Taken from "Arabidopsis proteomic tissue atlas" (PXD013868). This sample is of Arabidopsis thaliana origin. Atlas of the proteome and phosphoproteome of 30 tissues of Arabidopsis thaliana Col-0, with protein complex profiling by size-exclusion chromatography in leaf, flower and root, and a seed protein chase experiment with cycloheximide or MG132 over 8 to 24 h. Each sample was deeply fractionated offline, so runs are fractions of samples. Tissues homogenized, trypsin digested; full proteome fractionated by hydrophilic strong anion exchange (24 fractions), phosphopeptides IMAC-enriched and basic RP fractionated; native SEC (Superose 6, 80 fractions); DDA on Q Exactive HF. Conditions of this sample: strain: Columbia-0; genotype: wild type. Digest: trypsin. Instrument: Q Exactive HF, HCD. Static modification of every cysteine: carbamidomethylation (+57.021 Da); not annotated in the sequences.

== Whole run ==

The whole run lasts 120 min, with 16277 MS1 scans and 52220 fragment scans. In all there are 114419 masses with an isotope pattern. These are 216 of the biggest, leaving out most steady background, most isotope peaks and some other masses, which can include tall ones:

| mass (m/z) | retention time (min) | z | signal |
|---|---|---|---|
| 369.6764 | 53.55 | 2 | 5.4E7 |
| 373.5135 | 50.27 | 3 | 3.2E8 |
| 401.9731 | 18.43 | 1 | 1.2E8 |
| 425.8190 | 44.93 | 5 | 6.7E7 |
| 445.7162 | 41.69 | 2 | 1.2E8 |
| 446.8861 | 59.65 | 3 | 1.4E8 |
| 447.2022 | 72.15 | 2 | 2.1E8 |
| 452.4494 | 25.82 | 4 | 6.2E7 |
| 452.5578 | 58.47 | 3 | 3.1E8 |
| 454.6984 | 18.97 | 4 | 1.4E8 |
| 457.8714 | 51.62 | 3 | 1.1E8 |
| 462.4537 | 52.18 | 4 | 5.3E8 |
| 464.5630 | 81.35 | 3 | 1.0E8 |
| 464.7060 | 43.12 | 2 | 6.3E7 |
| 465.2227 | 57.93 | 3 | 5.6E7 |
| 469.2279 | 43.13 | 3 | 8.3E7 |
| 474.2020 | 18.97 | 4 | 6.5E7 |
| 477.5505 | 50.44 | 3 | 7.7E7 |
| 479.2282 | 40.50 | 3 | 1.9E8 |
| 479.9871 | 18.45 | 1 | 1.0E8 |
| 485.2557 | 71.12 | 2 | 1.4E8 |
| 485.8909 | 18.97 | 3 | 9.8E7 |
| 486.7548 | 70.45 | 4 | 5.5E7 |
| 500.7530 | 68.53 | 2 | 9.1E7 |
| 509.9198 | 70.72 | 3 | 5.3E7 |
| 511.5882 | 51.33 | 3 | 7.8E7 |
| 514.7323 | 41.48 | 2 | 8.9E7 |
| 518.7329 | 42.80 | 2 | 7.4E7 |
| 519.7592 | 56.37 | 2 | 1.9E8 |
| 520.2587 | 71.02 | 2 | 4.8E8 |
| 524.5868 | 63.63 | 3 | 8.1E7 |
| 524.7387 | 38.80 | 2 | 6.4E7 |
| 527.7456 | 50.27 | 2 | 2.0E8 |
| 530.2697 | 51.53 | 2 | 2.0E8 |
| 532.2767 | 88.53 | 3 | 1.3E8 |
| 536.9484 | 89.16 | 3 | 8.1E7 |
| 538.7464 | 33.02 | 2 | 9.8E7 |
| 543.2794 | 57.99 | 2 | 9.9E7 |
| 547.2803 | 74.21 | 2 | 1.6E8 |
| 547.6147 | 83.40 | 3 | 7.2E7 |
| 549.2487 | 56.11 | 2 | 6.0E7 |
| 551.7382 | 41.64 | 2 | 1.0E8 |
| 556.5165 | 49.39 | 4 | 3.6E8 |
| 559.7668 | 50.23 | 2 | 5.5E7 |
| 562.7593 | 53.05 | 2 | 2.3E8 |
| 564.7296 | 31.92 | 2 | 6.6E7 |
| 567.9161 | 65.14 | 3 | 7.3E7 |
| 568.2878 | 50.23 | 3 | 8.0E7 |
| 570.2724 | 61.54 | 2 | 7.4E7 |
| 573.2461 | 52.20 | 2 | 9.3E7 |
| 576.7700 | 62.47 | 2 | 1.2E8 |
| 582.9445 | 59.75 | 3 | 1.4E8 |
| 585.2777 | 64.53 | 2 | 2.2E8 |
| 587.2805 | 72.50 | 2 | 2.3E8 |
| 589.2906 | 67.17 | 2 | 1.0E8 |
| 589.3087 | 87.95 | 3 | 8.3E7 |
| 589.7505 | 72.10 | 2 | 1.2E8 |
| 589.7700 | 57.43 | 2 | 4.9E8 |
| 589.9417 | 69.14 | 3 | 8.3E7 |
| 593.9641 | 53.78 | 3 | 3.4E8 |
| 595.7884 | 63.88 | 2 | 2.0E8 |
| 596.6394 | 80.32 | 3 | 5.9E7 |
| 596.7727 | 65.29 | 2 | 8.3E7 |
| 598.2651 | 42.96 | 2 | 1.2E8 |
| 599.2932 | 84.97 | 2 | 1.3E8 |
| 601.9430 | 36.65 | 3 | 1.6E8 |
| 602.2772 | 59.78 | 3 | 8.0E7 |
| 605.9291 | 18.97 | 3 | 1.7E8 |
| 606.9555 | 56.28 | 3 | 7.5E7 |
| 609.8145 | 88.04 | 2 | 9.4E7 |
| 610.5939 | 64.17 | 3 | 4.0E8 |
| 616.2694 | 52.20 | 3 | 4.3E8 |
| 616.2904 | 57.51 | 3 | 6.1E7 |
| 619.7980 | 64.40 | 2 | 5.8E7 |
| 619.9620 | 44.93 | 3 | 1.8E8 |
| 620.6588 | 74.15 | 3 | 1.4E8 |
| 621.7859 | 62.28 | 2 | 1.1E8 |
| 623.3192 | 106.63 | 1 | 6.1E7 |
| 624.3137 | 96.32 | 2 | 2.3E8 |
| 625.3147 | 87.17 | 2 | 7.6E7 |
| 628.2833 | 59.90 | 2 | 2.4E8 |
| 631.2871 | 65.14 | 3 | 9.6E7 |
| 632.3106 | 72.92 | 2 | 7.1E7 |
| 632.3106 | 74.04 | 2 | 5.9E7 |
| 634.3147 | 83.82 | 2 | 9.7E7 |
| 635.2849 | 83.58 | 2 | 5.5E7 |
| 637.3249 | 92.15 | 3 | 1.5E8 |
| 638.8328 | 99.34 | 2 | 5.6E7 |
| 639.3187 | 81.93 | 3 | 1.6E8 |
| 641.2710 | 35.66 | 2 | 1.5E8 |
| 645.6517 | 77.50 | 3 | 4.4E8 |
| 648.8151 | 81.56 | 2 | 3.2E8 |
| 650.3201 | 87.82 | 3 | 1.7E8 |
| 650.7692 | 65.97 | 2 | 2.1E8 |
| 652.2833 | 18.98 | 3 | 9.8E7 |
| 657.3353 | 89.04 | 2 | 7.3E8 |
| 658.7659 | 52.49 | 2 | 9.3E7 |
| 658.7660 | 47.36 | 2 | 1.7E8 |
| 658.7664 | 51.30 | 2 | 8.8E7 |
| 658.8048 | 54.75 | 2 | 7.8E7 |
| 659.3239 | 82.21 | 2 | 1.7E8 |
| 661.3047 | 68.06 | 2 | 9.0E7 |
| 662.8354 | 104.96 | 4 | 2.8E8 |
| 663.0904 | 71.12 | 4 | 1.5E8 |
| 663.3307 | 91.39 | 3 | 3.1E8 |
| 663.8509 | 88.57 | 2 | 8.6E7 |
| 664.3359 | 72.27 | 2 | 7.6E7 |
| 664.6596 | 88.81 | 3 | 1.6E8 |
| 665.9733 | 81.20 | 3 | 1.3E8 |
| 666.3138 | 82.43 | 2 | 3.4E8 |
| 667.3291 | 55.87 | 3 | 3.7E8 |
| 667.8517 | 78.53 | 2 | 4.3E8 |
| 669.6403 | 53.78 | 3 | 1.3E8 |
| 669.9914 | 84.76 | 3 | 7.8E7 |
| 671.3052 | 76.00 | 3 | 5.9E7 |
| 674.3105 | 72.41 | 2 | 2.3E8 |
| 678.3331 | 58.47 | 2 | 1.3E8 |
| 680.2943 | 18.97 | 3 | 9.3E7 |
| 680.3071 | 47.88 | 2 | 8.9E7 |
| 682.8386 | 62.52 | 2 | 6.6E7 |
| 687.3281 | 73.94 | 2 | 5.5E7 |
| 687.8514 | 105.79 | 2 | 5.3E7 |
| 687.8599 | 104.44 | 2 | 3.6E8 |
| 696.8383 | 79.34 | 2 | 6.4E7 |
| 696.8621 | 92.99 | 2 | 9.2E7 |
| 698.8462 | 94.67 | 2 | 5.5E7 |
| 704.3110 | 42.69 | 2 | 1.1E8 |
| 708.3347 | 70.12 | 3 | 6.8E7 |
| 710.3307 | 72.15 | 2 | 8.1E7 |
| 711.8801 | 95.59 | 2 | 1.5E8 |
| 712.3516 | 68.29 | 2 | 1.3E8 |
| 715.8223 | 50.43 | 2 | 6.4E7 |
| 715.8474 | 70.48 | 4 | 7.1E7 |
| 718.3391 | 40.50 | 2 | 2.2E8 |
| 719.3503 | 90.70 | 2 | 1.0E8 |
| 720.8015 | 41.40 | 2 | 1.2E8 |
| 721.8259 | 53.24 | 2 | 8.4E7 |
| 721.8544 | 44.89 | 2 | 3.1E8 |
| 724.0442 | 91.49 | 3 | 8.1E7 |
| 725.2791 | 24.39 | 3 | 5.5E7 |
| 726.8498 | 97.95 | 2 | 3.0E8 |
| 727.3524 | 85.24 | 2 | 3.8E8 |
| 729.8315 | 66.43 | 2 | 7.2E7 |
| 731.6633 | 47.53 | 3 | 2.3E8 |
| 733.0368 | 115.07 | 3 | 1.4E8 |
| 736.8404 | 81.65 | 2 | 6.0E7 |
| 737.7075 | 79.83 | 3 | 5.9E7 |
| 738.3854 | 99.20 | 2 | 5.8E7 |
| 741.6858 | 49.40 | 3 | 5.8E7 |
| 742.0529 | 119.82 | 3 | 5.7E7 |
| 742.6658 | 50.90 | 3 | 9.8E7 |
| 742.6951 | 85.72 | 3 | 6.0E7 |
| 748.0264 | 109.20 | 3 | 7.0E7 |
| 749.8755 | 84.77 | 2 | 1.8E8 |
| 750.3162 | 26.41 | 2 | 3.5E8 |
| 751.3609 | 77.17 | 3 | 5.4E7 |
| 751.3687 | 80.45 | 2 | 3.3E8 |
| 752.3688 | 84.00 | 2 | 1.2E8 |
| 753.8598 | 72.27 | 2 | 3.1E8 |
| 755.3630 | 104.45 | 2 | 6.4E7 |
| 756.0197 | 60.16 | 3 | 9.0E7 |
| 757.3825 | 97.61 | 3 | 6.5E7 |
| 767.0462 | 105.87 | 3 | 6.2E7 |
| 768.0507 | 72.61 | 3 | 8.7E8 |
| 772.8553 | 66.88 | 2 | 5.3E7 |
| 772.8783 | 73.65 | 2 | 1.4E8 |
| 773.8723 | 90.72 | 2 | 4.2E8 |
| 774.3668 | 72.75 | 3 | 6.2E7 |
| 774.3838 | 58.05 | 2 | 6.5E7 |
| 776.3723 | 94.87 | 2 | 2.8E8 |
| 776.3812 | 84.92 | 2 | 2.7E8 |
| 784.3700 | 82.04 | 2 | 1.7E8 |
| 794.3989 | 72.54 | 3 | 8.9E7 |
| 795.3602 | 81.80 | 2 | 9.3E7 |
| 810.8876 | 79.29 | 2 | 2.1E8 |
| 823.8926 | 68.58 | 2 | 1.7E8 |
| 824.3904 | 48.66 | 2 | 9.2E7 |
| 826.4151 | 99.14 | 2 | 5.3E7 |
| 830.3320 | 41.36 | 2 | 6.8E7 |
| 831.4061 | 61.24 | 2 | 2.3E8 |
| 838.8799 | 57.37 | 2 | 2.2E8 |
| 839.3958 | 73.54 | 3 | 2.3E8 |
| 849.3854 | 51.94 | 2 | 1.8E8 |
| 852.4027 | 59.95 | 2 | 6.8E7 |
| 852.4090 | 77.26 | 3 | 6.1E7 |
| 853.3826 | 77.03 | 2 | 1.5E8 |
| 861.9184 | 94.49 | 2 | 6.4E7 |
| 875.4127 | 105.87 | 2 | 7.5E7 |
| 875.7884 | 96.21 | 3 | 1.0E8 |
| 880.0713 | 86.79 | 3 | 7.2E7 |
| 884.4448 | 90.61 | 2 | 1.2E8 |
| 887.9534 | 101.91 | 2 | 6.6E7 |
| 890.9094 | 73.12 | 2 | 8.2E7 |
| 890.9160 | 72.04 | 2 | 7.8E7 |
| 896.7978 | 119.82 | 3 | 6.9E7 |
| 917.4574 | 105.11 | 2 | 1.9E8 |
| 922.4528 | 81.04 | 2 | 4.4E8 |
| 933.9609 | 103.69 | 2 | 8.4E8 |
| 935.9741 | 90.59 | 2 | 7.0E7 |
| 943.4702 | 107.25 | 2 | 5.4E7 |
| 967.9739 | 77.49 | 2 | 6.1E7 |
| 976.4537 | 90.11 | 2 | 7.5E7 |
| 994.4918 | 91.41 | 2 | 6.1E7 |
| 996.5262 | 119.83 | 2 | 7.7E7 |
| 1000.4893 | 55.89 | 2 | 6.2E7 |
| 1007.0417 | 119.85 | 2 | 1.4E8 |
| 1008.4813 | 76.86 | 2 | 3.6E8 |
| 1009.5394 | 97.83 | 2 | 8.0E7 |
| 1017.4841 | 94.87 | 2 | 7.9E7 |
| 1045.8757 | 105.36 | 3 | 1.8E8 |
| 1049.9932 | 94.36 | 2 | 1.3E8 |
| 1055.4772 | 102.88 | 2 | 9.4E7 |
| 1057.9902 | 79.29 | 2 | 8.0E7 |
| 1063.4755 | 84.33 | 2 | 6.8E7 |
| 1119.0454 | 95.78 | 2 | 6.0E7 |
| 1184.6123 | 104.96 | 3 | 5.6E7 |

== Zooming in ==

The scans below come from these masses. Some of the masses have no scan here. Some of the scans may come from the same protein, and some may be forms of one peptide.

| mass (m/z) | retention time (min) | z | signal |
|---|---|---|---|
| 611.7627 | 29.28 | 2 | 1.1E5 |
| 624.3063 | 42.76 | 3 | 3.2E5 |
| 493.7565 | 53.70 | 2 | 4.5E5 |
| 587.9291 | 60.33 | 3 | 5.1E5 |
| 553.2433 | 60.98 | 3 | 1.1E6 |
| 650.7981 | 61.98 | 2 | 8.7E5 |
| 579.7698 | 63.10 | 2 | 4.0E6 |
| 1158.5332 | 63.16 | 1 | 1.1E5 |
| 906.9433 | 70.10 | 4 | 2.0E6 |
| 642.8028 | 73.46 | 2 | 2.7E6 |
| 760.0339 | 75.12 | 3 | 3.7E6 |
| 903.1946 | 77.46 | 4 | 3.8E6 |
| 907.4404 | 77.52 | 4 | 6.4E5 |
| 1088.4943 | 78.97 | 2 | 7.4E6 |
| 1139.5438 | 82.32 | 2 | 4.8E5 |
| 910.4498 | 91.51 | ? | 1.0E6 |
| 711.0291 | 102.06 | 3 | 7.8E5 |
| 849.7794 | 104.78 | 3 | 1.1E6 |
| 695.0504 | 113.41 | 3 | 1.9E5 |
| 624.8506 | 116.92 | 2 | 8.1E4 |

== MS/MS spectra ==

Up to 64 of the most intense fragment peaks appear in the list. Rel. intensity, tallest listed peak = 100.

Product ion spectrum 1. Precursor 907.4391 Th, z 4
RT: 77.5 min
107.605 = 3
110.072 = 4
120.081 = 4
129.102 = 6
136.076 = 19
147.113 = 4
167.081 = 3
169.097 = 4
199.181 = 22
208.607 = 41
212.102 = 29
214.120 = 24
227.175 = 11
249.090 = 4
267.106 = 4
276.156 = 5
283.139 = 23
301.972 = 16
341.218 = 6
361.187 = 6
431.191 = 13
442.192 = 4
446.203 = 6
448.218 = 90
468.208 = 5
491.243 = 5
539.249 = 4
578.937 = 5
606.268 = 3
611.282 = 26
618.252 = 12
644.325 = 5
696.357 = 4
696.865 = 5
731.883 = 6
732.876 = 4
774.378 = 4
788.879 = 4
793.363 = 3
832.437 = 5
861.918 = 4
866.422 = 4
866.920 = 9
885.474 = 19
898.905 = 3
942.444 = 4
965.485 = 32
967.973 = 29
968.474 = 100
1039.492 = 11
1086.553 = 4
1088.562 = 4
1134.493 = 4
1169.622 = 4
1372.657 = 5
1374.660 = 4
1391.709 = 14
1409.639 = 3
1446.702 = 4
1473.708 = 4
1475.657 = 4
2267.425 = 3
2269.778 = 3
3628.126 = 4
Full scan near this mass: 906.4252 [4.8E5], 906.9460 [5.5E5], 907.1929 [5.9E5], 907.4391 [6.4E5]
Best candidate: LITDNKAEPSVYDTM[+15.9949]PTGPDAPPEHVILDENTK as its M+3 isotope
Estimated probability: 0.90
Source protein: Prolyl endopeptidase (C24_LOCUS4033, A0A5S9WNP3)
What each peak is: 147.11 = y1, 491.24 = y4, 606.27 = y5, 832.44 = y7, 1391.71 = y12, 696.36 = y12^2+, 731.88 = y13^2+, 866.42 = y16^2+, 965.49 = y18^2+, 227.18 = b2, 885.47 = b8, 1446.70 = b13, 774.38 = b14^2+, 129.10 = y1-18, 1374.66 = y12-17, 199.18 = a2, 468.21 = int(PTGPD), 110.07 = imm(H), 136.08 = imm(Y), 696.87 = y12^2+ isotope, 866.92 = y16^2+ isotope

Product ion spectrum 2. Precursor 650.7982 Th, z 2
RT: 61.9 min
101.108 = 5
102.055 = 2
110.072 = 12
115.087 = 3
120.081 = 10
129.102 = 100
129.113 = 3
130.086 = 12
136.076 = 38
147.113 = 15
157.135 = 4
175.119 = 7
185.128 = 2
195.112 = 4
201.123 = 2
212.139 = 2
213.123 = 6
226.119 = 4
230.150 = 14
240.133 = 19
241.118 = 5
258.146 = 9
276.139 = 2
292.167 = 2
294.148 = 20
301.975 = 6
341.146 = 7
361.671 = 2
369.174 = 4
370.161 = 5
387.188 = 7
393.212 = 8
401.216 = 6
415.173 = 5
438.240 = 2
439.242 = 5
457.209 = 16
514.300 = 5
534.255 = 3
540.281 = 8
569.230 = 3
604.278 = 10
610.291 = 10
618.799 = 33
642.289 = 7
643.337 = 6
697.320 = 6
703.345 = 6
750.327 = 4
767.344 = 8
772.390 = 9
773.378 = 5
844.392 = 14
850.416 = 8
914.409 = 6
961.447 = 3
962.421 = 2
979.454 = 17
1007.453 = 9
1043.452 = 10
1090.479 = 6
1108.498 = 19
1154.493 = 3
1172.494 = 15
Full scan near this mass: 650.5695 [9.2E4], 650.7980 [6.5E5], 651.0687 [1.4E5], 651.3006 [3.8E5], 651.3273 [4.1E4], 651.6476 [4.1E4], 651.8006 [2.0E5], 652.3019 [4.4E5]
Best candidate: KEEFYFYM[+15.9949]K
Estimated probability: 0.99
Source protein: Prolyl endopeptidase (C24_LOCUS4033, A0A5S9WNP3)
What each peak is: 147.11 = y1, 294.15 = y2, 457.21 = y3, 604.28 = y4, 767.34 = y5, 914.41 = y6, 1043.45 = y7, 1172.49 = y8, 258.15 = b2, 387.19 = b3, 534.26 = b4, 697.32 = b5, 844.39 = b6, 1007.45 = b7, 1154.49 = b8, 129.10 = y1-18, 130.09 = y1-17, 276.14 = y2-18, 393.21 = y3-64, 540.28 = y4-64, 703.35 = y5-64, 750.33 = y5-17, 850.42 = y6-64, 1108.50 = y8-64, 240.13 = b2-18, 241.12 = b2-17, 369.17 = b3-18, 370.16 = b3-17, 569.23 = b8-17^2+, 101.11 = a1, 230.15 = a2, 979.45 = a7, 618.80 = p-64^2+, 642.29 = p-17^2+, 102.06 = imm(E), 120.08 = imm(F), 136.08 = imm(Y)
Looks chimeric with: YNHPTHLPQDVAYYKEELPER/4 at m/z 650.57, with 175.12 = y1, 401.22 = y3, 415.17 = b3, 514.30 = y4, 643.34 = y5

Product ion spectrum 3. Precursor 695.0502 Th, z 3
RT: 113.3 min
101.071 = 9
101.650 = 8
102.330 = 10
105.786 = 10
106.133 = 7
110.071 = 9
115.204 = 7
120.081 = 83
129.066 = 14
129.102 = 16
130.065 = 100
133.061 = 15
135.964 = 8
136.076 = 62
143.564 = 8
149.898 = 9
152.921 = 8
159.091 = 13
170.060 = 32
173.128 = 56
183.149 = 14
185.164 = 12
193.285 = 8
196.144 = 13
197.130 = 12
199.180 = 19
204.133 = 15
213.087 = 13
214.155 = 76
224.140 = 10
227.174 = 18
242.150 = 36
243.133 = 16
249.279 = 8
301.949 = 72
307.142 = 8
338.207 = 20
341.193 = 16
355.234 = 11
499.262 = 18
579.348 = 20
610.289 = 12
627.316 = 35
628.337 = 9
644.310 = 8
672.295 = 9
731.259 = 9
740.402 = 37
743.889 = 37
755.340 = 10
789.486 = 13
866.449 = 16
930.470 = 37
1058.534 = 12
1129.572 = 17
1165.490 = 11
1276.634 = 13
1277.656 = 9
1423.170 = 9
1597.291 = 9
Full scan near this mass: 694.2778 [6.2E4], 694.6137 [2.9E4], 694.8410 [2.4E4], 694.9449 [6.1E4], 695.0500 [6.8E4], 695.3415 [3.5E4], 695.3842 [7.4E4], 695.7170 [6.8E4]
Best candidate: QILIEPIFAQW[+3.9949]IQSAHGK
Estimated probability: 0.90
Source protein: Photosystem I P700 chlorophyll a apoprotein A2 (psaB, P56767)
What each peak is: 204.13 = y2, 341.19 = y3, 499.26 = y5, 627.32 = y6, 740.40 = y7, 930.47 = y8, 1058.53 = y9, 1129.57 = y10, 1276.63 = y11, 743.89 = y13^2+, 242.15 = b2, 355.23 = b3, 129.10 = y1-18, 610.29 = y6-17, 224.14 = b2-18, 338.21 = b3-17, 579.35 = b5-18, 789.49 = b7-18, 101.07 = a1, 214.16 = a2, 199.18 = int(IL-28), 227.17 = int(IL), 243.13 = int(IE), 110.07 = imm(H), 120.08 = imm(F), 159.09 = imm(W)

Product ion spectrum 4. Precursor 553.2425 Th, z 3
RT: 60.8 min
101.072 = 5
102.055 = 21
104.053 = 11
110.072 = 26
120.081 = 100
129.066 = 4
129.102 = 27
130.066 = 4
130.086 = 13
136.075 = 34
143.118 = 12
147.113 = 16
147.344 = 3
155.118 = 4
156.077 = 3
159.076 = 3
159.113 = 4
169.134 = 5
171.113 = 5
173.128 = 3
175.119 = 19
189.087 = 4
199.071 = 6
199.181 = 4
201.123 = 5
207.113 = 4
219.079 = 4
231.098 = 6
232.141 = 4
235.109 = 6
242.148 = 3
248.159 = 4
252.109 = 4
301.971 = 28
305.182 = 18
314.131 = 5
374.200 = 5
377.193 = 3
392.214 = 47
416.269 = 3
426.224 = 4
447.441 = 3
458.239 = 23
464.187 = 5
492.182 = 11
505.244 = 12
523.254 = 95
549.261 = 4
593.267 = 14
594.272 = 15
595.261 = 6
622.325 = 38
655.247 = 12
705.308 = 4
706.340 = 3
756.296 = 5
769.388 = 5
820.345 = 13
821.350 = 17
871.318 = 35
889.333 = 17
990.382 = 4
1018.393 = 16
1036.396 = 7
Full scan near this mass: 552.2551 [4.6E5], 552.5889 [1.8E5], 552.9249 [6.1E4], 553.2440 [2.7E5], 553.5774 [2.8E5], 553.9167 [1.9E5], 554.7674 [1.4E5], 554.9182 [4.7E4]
Best candidate: EENHYTDFVMSGTK
Estimated probability: 0.99
Source protein: Prolyl endopeptidase (C24_LOCUS4033, A0A5S9WNP3)
What each peak is: 147.11 = y1, 248.16 = y2, 305.18 = y3, 392.21 = y4, 523.25 = y5, 622.33 = y6, 769.39 = y7, 889.33 = b7, 1036.40 = b8, 129.10 = y1-18, 130.09 = y1-17, 374.20 = y4-18, 505.24 = y5-18, 492.18 = b4-18, 655.25 = b5-18, 871.32 = b7-18, 1018.39 = b8-18, 102.06 = a1, 231.10 = a2, 159.08 = int(GT), 219.08 = int(MS), 252.11 = int(NH), 104.05 = imm(M), 110.07 = imm(H), 120.08 = imm(F), 136.08 = imm(Y)

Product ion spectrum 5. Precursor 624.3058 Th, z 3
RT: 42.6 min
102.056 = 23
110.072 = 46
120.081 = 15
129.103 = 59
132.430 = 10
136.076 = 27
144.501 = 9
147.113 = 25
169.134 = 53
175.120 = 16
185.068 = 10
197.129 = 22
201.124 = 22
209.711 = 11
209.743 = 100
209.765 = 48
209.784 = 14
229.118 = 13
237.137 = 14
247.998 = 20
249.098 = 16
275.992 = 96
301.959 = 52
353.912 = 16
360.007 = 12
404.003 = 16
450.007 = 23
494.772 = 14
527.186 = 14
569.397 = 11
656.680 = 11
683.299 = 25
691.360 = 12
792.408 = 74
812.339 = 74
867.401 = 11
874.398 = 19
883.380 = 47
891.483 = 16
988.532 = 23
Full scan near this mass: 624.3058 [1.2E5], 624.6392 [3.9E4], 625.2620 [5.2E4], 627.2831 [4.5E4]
Best candidate: HVTSEEEAPVTSETNLK
Estimated probability: 0.99
Source protein: Patellin-5 (PATL5, Q9M0R2)
What each peak is: 147.11 = y1, 691.36 = y6, 792.41 = y7, 891.48 = y8, 988.53 = y9, 494.77 = y9^2+, 237.14 = b2, 683.30 = b6, 812.34 = b7, 883.38 = b8, 129.10 = y1-18, 102.06 = imm(E), 110.07 = imm(H)

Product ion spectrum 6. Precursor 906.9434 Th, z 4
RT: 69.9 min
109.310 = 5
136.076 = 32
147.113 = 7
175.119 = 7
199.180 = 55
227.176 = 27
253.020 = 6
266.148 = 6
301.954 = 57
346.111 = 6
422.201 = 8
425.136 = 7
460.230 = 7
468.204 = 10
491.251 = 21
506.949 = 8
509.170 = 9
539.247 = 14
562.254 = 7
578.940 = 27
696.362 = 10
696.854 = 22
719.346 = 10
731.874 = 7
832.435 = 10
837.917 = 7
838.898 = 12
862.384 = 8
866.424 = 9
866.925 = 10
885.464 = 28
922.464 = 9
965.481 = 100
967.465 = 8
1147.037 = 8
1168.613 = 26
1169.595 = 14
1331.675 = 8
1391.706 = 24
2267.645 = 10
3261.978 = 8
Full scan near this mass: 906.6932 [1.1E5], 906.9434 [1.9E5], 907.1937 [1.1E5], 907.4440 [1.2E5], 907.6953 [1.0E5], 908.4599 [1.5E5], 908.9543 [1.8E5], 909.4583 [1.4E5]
Best candidate: LITDNKAEPSVYDTM[+15.9949]PTGPDAPPEHVILDENTK as its M+1 isotope
Estimated probability: 0.90
Source protein: Prolyl endopeptidase (C24_LOCUS4033, A0A5S9WNP3)
What each peak is: 147.11 = y1, 491.25 = y4, 719.35 = y6, 832.44 = y7, 1391.71 = y12, 696.36 = y12^2+, 731.87 = y13^2+, 837.92 = y15^2+, 866.42 = y16^2+, 965.48 = y18^2+, 1147.04 = y21^2+, 227.18 = b2, 885.46 = b8, 1168.61 = b11, 1331.68 = b12, 838.90 = b15-18^2+, 199.18 = a2, 266.15 = int(APP), 468.20 = int(PTGPD), 539.25 = int(PTGPDA), 136.08 = imm(Y), 866.93 = y16^2+ isotope

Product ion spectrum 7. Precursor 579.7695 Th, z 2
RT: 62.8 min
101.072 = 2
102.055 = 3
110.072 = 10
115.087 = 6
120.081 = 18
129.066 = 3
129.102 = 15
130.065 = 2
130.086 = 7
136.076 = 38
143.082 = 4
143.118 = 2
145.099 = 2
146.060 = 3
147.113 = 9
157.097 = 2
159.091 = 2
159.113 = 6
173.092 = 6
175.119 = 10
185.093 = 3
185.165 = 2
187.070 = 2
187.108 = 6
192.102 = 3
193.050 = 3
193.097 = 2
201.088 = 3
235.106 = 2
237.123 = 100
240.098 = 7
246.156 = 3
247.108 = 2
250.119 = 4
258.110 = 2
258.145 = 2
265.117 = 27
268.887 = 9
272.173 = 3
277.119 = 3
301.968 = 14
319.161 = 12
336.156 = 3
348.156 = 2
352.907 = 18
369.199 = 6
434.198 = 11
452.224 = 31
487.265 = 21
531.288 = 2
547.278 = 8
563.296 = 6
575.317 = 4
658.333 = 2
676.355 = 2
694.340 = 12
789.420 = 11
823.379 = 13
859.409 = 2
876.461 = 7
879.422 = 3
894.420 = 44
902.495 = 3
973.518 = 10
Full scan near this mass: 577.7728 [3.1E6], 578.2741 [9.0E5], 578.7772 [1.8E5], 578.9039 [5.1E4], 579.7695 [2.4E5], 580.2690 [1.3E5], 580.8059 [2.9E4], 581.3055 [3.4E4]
Best candidate: TYAEFIDGDK
Estimated probability: 0.99
Source protein: Uncharacterized TPR repeat-containing protein At2g32450 (At2g32450, Q8S8L9)
What each peak is: 147.11 = y1, 319.16 = y3, 694.34 = y6, 823.38 = y7, 894.42 = y8, 265.12 = b2, 336.16 = b3, 129.10 = y1-18, 130.09 = y1-17, 247.11 = b2-18, 237.12 = a2, 173.09 = int(AE-28), 201.09 = int(AE), 235.11 = int(YA), 277.12 = int(EF), 348.16 = int(AEF), 102.06 = imm(E), 120.08 = imm(F), 136.08 = imm(Y)

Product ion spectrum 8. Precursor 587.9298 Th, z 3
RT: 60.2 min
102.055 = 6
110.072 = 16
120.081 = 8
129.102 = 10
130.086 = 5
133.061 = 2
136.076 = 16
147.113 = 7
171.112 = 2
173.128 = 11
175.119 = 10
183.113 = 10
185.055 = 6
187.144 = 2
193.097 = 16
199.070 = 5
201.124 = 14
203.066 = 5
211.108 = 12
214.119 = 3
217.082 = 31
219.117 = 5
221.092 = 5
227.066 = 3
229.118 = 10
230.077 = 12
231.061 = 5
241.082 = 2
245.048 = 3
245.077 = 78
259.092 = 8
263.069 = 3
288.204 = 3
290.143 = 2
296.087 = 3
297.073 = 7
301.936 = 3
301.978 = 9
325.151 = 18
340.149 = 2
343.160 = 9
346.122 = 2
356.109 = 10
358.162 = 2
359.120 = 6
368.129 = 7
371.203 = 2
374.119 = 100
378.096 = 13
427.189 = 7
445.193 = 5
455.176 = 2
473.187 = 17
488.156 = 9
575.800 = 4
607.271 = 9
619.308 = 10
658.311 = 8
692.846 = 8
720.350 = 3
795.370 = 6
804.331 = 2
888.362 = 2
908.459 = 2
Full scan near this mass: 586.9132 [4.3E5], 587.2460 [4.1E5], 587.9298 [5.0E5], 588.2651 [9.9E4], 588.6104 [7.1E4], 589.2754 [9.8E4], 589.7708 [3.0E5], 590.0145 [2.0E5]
Best candidate: DDM[+15.9949]FSLELHASESHK
Estimated probability: 0.99
Source protein: Prolyl endopeptidase (C24_LOCUS4033, A0A5S9WNP3)
What each peak is: 147.11 = y1, 371.20 = y3, 658.31 = y6, 795.37 = y7, 908.46 = y8, 575.80 = y10^2+, 619.31 = y11^2+, 692.85 = y12^2+, 231.06 = b2, 378.10 = b3, 129.10 = y1-18, 130.09 = y1-17, 203.07 = a2, 102.06 = imm(E), 110.07 = imm(H), 120.08 = imm(F)

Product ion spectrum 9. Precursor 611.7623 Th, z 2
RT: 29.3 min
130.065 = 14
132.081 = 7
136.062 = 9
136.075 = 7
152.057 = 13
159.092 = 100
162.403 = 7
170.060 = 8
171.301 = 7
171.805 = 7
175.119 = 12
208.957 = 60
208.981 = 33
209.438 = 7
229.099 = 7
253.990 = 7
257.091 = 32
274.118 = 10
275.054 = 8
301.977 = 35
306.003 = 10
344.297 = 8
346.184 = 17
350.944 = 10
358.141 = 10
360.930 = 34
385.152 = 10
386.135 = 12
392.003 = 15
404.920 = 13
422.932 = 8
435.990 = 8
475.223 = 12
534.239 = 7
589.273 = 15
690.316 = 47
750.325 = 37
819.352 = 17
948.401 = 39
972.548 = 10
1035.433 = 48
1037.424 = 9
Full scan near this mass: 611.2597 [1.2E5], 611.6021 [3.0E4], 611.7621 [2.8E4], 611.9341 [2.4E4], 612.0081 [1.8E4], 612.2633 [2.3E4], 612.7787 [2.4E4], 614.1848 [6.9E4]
Best candidate: WSEETNEGNR as its M+1 isotope
Estimated probability: 0.99
Source protein: Disease resistance protein RPP2B (RPP2B, F4JT80)
What each peak is: 175.12 = y1, 346.18 = y3, 475.22 = y4, 589.27 = y5, 690.32 = y6, 819.35 = y7, 948.40 = y8, 1035.43 = y9, 274.12 = b2, 385.15 = b3-18, 159.09 = imm(W)

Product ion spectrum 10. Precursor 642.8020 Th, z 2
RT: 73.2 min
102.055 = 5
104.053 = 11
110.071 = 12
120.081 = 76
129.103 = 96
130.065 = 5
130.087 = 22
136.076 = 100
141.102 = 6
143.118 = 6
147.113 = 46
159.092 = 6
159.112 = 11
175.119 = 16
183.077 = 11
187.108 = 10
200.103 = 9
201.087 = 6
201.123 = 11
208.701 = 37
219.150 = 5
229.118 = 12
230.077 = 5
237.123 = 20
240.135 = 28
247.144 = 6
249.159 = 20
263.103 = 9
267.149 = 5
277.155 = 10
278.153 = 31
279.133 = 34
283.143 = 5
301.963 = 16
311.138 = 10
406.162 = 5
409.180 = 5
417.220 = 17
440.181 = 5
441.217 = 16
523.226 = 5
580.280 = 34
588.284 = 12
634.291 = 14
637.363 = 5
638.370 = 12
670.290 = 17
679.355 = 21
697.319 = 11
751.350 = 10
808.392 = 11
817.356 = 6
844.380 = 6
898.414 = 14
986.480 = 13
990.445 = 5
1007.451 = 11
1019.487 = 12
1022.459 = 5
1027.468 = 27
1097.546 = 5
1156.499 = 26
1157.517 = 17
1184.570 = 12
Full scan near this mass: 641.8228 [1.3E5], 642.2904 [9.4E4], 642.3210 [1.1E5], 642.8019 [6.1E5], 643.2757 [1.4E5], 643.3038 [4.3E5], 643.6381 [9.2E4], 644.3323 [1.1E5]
Relative to scan 2, this peptide measures about 15.99 Da lighter. Shared peaks include that scan's b5, b6, b7 and y1. Moved by the same mass: scan 2's y2 to 278.15, y3 to 441.22, y4 to 588.28, y5 to 751.35, y6 to 898.41.
Best candidate: KEEFYFYMK
Estimated probability: 0.99
Source protein: Prolyl endopeptidase (C24_LOCUS4033, A0A5S9WNP3)
What each peak is: 147.11 = y1, 278.15 = y2, 441.22 = y3, 588.28 = y4, 751.35 = y5, 898.41 = y6, 1027.47 = y7, 1156.50 = y8, 697.32 = b5, 844.38 = b6, 1007.45 = b7, 129.10 = y1-18, 130.09 = y1-17, 240.14 = b2-18, 634.29 = p-17^2+, 283.14 = int(FY-28), 311.14 = int(FY), 406.16 = int(EEF), 440.18 = int(EFY), 102.06 = imm(E), 104.05 = imm(M), 120.08 = imm(F), 136.08 = imm(Y)

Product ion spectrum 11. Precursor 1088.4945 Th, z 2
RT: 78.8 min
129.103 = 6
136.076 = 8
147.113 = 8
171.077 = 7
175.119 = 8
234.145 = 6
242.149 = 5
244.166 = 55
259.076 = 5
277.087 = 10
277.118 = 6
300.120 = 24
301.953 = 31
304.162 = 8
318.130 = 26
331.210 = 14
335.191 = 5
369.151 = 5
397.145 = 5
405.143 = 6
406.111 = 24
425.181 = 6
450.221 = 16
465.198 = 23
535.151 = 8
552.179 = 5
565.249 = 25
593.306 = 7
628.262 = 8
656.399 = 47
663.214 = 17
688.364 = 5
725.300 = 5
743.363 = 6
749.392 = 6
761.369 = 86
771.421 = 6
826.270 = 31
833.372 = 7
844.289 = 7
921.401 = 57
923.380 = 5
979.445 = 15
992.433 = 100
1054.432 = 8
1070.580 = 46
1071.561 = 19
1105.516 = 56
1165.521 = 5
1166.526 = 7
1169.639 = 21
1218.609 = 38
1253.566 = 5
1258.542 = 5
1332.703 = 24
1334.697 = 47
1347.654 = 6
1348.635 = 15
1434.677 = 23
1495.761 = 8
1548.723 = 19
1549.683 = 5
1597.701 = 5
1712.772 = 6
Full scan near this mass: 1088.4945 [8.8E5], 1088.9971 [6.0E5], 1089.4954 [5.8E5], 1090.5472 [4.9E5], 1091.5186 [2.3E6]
Best candidate: STEFYNSELIACPVDDTSK
Estimated probability: 0.99
Source protein: Prolyl endopeptidase (C24_LOCUS4033, A0A5S9WNP3)
What each peak is: 147.11 = y1, 234.15 = y2, 335.19 = y3, 450.22 = y4, 565.25 = y5, 761.37 = y7, 921.40 = y8, 992.43 = y9, 1105.52 = y10, 1218.61 = y11, 1347.65 = y12, 1434.68 = y13, 1548.72 = y14, 318.13 = b3, 465.20 = b4, 628.26 = b5, 129.10 = y1-18, 743.36 = y7-18, 171.08 = b2-18, 300.12 = b3-18, 1054.43 = b9-17, 1166.53 = b10-18, 277.12 = int(EF), 425.18 = int(FYN), 136.08 = imm(Y)

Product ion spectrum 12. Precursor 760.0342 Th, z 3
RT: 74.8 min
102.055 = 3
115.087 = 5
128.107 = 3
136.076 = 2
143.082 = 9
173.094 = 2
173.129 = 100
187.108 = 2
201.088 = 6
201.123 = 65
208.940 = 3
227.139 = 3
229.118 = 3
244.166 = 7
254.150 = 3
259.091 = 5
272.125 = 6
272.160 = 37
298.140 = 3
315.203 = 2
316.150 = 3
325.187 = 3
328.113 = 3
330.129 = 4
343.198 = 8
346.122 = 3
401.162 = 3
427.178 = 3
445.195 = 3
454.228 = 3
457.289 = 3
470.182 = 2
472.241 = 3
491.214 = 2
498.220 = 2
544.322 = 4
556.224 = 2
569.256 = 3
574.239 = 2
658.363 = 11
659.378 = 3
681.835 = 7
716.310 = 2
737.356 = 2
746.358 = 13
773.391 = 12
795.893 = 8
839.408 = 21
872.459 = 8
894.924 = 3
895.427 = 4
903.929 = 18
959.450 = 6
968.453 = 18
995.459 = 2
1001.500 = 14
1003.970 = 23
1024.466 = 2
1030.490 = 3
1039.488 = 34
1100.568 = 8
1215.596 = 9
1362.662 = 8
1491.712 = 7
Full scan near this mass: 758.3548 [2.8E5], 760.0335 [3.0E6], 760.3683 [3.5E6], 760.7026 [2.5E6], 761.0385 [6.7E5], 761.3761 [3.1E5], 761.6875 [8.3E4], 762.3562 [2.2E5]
Best candidate: SLAAEESVEFDVEVDNSGRPK
Estimated probability: 0.99
Source protein: Cold shock domain-containing protein 4 (CSP4, Q38896)
What each peak is: 244.17 = y2, 457.29 = y4, 544.32 = y5, 658.36 = y6, 773.39 = y7, 872.46 = y8, 1001.50 = y9, 1100.57 = y10, 1215.60 = y11, 1362.66 = y12, 681.84 = y12^2+, 1491.71 = y13, 746.36 = y13^2+, 795.89 = y14^2+, 839.41 = y15^2+, 903.93 = y16^2+, 968.45 = y17^2+, 1003.97 = y18^2+, 1039.49 = y19^2+, 201.12 = b2, 272.16 = b3, 343.20 = b4, 472.24 = b5, 227.14 = y2-17, 737.36 = y13-18^2+, 894.92 = y16-18^2+, 959.45 = y17-18^2+, 995.46 = y18-17^2+, 1030.49 = y19-18^2+, 254.15 = b3-18, 325.19 = b4-18, 454.23 = b5-18, 173.13 = a2, 315.20 = a4, 115.09 = int(AA-28), 143.08 = int(AA), 187.11 = int(SV), 201.09 = int(AE), 229.12 = int(VE), 259.09 = int(EE), 272.13 = int(AAE), 298.14 = int(ESV-18), 316.15 = int(ESV), 328.11 = int(EES-18), 330.13 = int(AEE), 346.12 = int(EES), 445.20 = int(EESV), 491.21 = int(VEFD), 102.06 = imm(E), 895.43 = y16-18^2+ isotope

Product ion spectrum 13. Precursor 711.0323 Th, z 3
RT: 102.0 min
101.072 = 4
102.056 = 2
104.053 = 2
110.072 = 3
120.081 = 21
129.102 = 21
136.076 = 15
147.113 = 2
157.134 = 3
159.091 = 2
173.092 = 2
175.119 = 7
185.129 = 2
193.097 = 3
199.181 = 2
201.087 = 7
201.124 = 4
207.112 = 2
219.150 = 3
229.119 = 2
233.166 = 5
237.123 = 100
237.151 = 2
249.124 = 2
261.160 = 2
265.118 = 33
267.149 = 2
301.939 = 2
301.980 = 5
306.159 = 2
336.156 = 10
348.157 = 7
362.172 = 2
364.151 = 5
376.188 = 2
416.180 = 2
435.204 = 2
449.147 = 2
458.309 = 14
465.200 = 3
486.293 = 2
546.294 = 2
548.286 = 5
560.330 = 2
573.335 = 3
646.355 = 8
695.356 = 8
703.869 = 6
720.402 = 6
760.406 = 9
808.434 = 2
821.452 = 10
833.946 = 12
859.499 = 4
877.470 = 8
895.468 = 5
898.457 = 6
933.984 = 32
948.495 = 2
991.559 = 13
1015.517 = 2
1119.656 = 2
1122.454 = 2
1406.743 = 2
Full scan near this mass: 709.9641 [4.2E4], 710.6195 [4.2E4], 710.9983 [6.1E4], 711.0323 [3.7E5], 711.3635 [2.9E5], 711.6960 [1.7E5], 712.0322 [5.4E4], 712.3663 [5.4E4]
Relative to scan 7, the neutral mass is about 972.55 Da heavier. Shared peaks include that scan's b2 and b3. Moved by the same mass: that scan's y1 to 1119.66 (y10 here).
Best candidate: TYAEFIDGDKGLTFDGLLR
Estimated probability: 0.99
Source protein: Uncharacterized TPR repeat-containing protein At2g32450 (At2g32450, Q8S8L9)
What each peak is: 175.12 = y1, 458.31 = y4, 573.34 = y5, 720.40 = y6, 821.45 = y7, 991.56 = y9, 1119.66 = y10, 560.33 = y10^2+, 646.36 = y12^2+, 703.87 = y13^2+, 760.41 = y14^2+, 833.95 = y15^2+, 898.46 = y16^2+, 933.98 = y17^2+, 1015.52 = y18^2+, 265.12 = b2, 336.16 = b3, 465.20 = b4, 695.36 = y13-17^2+, 237.12 = a2, 173.09 = int(AE-28), 201.09 = int(AE), 201.12 = int(ID-28), 229.12 = int(ID), 233.17 = int(FI-28), 249.12 = int(TF), 261.16 = int(FI), 348.16 = int(AEF), 364.15 = int(YAE), 376.19 = int(FID), 416.18 = int(DGDK), 102.06 = imm(E), 120.08 = imm(F), 136.08 = imm(Y)

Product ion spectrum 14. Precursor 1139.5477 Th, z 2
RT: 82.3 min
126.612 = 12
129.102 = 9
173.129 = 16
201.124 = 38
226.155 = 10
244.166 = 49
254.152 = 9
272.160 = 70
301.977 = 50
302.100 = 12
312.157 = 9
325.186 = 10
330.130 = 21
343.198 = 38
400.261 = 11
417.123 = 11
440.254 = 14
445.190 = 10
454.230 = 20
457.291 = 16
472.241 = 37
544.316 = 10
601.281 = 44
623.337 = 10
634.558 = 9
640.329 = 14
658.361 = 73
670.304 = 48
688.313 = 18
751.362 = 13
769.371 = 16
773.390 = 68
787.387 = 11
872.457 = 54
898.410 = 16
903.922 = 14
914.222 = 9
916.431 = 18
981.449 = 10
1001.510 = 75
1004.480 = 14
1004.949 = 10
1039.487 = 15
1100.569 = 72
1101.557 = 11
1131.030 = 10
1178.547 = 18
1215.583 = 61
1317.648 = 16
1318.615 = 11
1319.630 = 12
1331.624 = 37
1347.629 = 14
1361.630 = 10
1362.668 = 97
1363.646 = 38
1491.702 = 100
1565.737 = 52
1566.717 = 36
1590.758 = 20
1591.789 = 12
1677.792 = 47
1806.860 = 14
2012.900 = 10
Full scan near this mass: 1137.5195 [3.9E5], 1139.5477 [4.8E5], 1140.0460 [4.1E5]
Same neutral mass as scan 12, in a different charge state, but 7 min later. Shared peaks include that scan's y8, y9, y10, y11, y12, y13, y16^2+ and y19^2+.
Best candidate: SLAAEESVEFDVEVDNSGRPK
Estimated probability: 0.99
Source protein: Cold shock domain-containing protein 4 (CSP4, Q38896)
What each peak is: 244.17 = y2, 400.26 = y3, 457.29 = y4, 544.32 = y5, 658.36 = y6, 773.39 = y7, 872.46 = y8, 1001.51 = y9, 1100.57 = y10, 1215.58 = y11, 1362.67 = y12, 1491.70 = y13, 1590.76 = y14, 1677.79 = y15, 1806.86 = y16, 903.92 = y16^2+, 1039.49 = y19^2+, 201.12 = b2, 272.16 = b3, 343.20 = b4, 472.24 = b5, 601.28 = b6, 688.31 = b7, 787.39 = b8, 916.43 = b9, 129.10 = y1-18, 226.16 = y2-18, 440.25 = y4-17, 254.15 = b3-18, 325.19 = b4-18, 454.23 = b5-18, 670.30 = b7-18, 769.37 = b8-18, 898.41 = b9-18, 173.13 = a2, 1131.03 = p-17^2+, 330.13 = int(AEE), 445.19 = int(EESV)

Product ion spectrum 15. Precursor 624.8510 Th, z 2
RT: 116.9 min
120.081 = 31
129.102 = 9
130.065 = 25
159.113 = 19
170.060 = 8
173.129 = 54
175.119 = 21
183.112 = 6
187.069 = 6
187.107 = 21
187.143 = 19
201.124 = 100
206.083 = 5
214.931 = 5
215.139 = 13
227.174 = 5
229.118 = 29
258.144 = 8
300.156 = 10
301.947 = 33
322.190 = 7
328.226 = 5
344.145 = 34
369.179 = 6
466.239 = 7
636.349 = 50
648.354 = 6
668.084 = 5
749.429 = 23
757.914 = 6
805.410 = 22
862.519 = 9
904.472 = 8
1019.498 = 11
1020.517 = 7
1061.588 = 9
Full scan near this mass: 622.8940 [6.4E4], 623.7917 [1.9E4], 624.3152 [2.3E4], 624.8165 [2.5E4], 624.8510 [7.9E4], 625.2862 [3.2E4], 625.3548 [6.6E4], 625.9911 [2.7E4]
Best candidate: SLGELIGLFSGR
Estimated probability: 0.99
Source protein: Pentatricopeptide repeat-containing protein At1g71210, mitochondrial (At1g71210, Q8GZA6)
What each peak is: 175.12 = y1, 466.24 = y4, 636.35 = y6, 749.43 = y7, 862.52 = y8, 201.12 = b2, 258.14 = b3, 183.11 = b2-18, 369.18 = b4-18, 173.13 = a2, 187.07 = int(GE), 227.17 = int(LI), 300.16 = int(LGE), 120.08 = imm(F)

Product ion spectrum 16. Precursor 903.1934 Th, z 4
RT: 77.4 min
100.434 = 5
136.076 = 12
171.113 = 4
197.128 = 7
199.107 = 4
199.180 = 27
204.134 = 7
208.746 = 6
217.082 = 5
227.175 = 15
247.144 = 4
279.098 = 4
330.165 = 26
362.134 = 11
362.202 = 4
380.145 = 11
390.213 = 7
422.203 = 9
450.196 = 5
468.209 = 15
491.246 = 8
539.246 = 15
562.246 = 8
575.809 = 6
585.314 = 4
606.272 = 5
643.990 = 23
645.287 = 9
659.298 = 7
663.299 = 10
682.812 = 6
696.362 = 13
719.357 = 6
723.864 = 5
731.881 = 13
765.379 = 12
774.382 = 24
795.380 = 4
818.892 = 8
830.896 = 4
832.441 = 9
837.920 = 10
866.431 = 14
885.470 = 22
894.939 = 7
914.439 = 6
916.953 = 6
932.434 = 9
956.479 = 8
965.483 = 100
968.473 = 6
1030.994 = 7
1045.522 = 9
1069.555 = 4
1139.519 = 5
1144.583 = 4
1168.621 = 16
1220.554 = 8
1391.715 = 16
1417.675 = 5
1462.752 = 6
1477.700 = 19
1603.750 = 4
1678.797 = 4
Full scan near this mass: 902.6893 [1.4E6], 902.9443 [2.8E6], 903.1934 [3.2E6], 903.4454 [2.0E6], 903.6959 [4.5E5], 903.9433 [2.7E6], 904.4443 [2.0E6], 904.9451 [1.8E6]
Best candidate: LITDNKAEPSVYDTMPTGPDAPPEHVILDENTK as its M+2 isotope
Estimated probability: 0.99
Source protein: Prolyl endopeptidase (C24_LOCUS4033, A0A5S9WNP3)
What each peak is: 362.20 = y3, 491.25 = y4, 606.27 = y5, 719.36 = y6, 832.44 = y7, 1391.72 = y12, 696.36 = y12^2+, 1462.75 = y13, 731.88 = y13^2+, 837.92 = y15^2+, 866.43 = y16^2+, 916.95 = y17^2+, 965.48 = y18^2+, 643.99 = y18^3+, 1030.99 = y19^2+, 227.18 = b2, 885.47 = b8, 1069.56 = b10, 1168.62 = b11, 723.86 = b13^2+, 774.38 = b14^2+, 1678.80 = b15, 956.48 = y18-18^2+, 1417.68 = y26-18^2+, 575.81 = b11-18^2+, 765.38 = b14-18^2+, 830.90 = b15-18^2+, 199.18 = a2, 171.11 = int(PT-28), 199.11 = int(PT), 217.08 = int(TD), 279.10 = int(YD), 330.17 = int(ITD), 362.13 = int(YDT-18), 380.15 = int(YDT), 468.21 = int(PTGPD), 539.25 = int(PTGPDA), 663.30 = int(PSVYDT), 136.08 = imm(Y)

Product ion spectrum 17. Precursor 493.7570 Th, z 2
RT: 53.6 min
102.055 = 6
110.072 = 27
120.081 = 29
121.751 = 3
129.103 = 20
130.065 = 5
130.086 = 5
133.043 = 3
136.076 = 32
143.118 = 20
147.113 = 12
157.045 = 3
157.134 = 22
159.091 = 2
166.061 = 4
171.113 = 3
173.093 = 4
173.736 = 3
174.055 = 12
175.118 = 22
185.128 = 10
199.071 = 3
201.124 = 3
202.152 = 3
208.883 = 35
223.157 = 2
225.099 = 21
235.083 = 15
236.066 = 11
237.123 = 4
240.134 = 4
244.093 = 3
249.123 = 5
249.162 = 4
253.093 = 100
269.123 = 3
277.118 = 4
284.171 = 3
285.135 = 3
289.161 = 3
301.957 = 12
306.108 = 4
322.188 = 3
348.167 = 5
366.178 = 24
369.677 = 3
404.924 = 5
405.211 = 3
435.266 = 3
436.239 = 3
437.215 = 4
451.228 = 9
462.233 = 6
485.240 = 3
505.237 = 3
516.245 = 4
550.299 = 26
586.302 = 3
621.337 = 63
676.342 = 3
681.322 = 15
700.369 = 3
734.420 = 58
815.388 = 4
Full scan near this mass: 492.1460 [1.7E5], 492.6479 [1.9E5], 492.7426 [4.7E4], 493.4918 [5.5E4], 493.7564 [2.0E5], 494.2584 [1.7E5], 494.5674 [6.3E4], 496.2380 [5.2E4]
Best candidate: DHLAVFER
Estimated probability: 0.99
Source protein: Prolyl endopeptidase (C24_LOCUS4033, A0A5S9WNP3)
What each peak is: 175.12 = y1, 451.23 = y3, 550.30 = y4, 621.34 = y5, 734.42 = y6, 436.24 = y7^2+, 253.09 = b2, 366.18 = b3, 437.22 = b4, 235.08 = b2-18, 348.17 = b3-18, 225.10 = a2, 485.24 = p-17^2+, 143.12 = int(AV-28), 157.13 = int(LA-28), 171.11 = int(AV), 185.13 = int(LA), 249.12 = int(FE-28), 277.12 = int(FE), 322.19 = int(HLA), 102.06 = imm(E), 110.07 = imm(H), 120.08 = imm(F)

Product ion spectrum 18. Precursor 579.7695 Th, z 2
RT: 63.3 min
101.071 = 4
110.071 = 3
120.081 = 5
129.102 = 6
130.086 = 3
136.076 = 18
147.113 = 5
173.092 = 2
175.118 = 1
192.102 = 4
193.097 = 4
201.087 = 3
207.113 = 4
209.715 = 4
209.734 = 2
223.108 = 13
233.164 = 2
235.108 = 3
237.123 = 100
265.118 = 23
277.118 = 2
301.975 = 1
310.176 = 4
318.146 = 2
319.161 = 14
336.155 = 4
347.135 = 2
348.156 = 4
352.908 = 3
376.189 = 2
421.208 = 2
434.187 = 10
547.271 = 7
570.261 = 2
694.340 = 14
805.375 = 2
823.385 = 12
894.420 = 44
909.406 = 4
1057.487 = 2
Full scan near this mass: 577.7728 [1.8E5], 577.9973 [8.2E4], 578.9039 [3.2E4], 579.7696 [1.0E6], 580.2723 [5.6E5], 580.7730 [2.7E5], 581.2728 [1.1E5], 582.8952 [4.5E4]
Same precursor as scan 7. Recurring here: scan 7's b2, b3, y1, y3, y6, y7 and y8.
Best candidate: TYAEFIDGDK
Estimated probability: 0.99
Source protein: Uncharacterized TPR repeat-containing protein At2g32450 (At2g32450, Q8S8L9)
What each peak is: 147.11 = y1, 319.16 = y3, 434.19 = y4, 547.27 = y5, 694.34 = y6, 823.39 = y7, 894.42 = y8, 1057.49 = y9, 265.12 = b2, 336.16 = b3, 129.10 = y1-18, 130.09 = y1-17, 805.38 = y7-18, 318.15 = b3-18, 237.12 = a2, 173.09 = int(AE-28), 201.09 = int(AE), 207.11 = int(YA-28), 235.11 = int(YA), 277.12 = int(EF), 348.16 = int(AEF), 376.19 = int(FID), 120.08 = imm(F), 136.08 = imm(Y)

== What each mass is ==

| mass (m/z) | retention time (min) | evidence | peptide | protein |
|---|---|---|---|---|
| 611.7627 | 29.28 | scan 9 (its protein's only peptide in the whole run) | WSEETNEGNR as its M+1 isotope | RPP2B (rests on one peptide) |
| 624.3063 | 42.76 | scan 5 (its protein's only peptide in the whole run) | HVTSEEEAPVTSETNLK | PATL5 (rests on one peptide) |
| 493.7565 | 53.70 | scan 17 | DHLAVFER | Prolyl endopeptidase (A0A5S9WNP3) |
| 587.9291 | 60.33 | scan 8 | DDM[+15.9949]FSLELHASESHK | Prolyl endopeptidase (A0A5S9WNP3) |
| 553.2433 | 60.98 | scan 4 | EENHYTDFVMSGTK | Prolyl endopeptidase (A0A5S9WNP3) |
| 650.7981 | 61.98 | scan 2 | KEEFYFYM[+15.9949]K | Prolyl endopeptidase (A0A5S9WNP3) |
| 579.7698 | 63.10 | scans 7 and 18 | TYAEFIDGDK | At2g32450 |
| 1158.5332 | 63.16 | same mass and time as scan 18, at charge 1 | TYAEFIDGDK | At2g32450 |
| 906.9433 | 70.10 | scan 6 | LITDNKAEPSVYDTM[+15.9949]PTGPDAPPEHVILDENTK as its M+1 isotope | Prolyl endopeptidase (A0A5S9WNP3) |
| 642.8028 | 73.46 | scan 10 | KEEFYFYMK | Prolyl endopeptidase (A0A5S9WNP3) |
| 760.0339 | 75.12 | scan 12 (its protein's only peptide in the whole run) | SLAAEESVEFDVEVDNSGRPK | CSP4 (rests on one peptide) |
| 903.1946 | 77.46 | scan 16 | LITDNKAEPSVYDTMPTGPDAPPEHVILDENTK as its M+2 isotope | Prolyl endopeptidase (A0A5S9WNP3) |
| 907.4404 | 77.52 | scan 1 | LITDNKAEPSVYDTM[+15.9949]PTGPDAPPEHVILDENTK as its M+3 isotope | Prolyl endopeptidase (A0A5S9WNP3) |
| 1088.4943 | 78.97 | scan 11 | STEFYNSELIACPVDDTSK | Prolyl endopeptidase (A0A5S9WNP3) |
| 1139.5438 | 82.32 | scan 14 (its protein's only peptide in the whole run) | SLAAEESVEFDVEVDNSGRPK | CSP4 (rests on one peptide) |
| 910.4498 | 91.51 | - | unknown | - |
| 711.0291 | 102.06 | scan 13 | TYAEFIDGDKGLTFDGLLR | At2g32450 |
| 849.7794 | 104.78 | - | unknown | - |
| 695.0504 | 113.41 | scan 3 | QILIEPIFAQW[+3.9949]IQSAHGK | psaB |
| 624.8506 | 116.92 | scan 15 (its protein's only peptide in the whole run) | SLGELIGLFSGR | At1g71210 (rests on one peptide) |

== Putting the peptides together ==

- Scans 1, 2, 4, 6, 8, 10, 11, 16 and 17: 6 peptides of Prolyl endopeptidase (C24_LOCUS4033, A0A5S9WNP3). These scans cover residues 134-147, 194-226, 325-339, 392-410, 431-438 and 699-707 of its 797 residues.
- Scans 7, 13 and 18: 2 peptides of Uncharacterized TPR repeat-containing protein At2g32450 (At2g32450, Q8S8L9). These scans cover residues 59-77 of its 802 residues.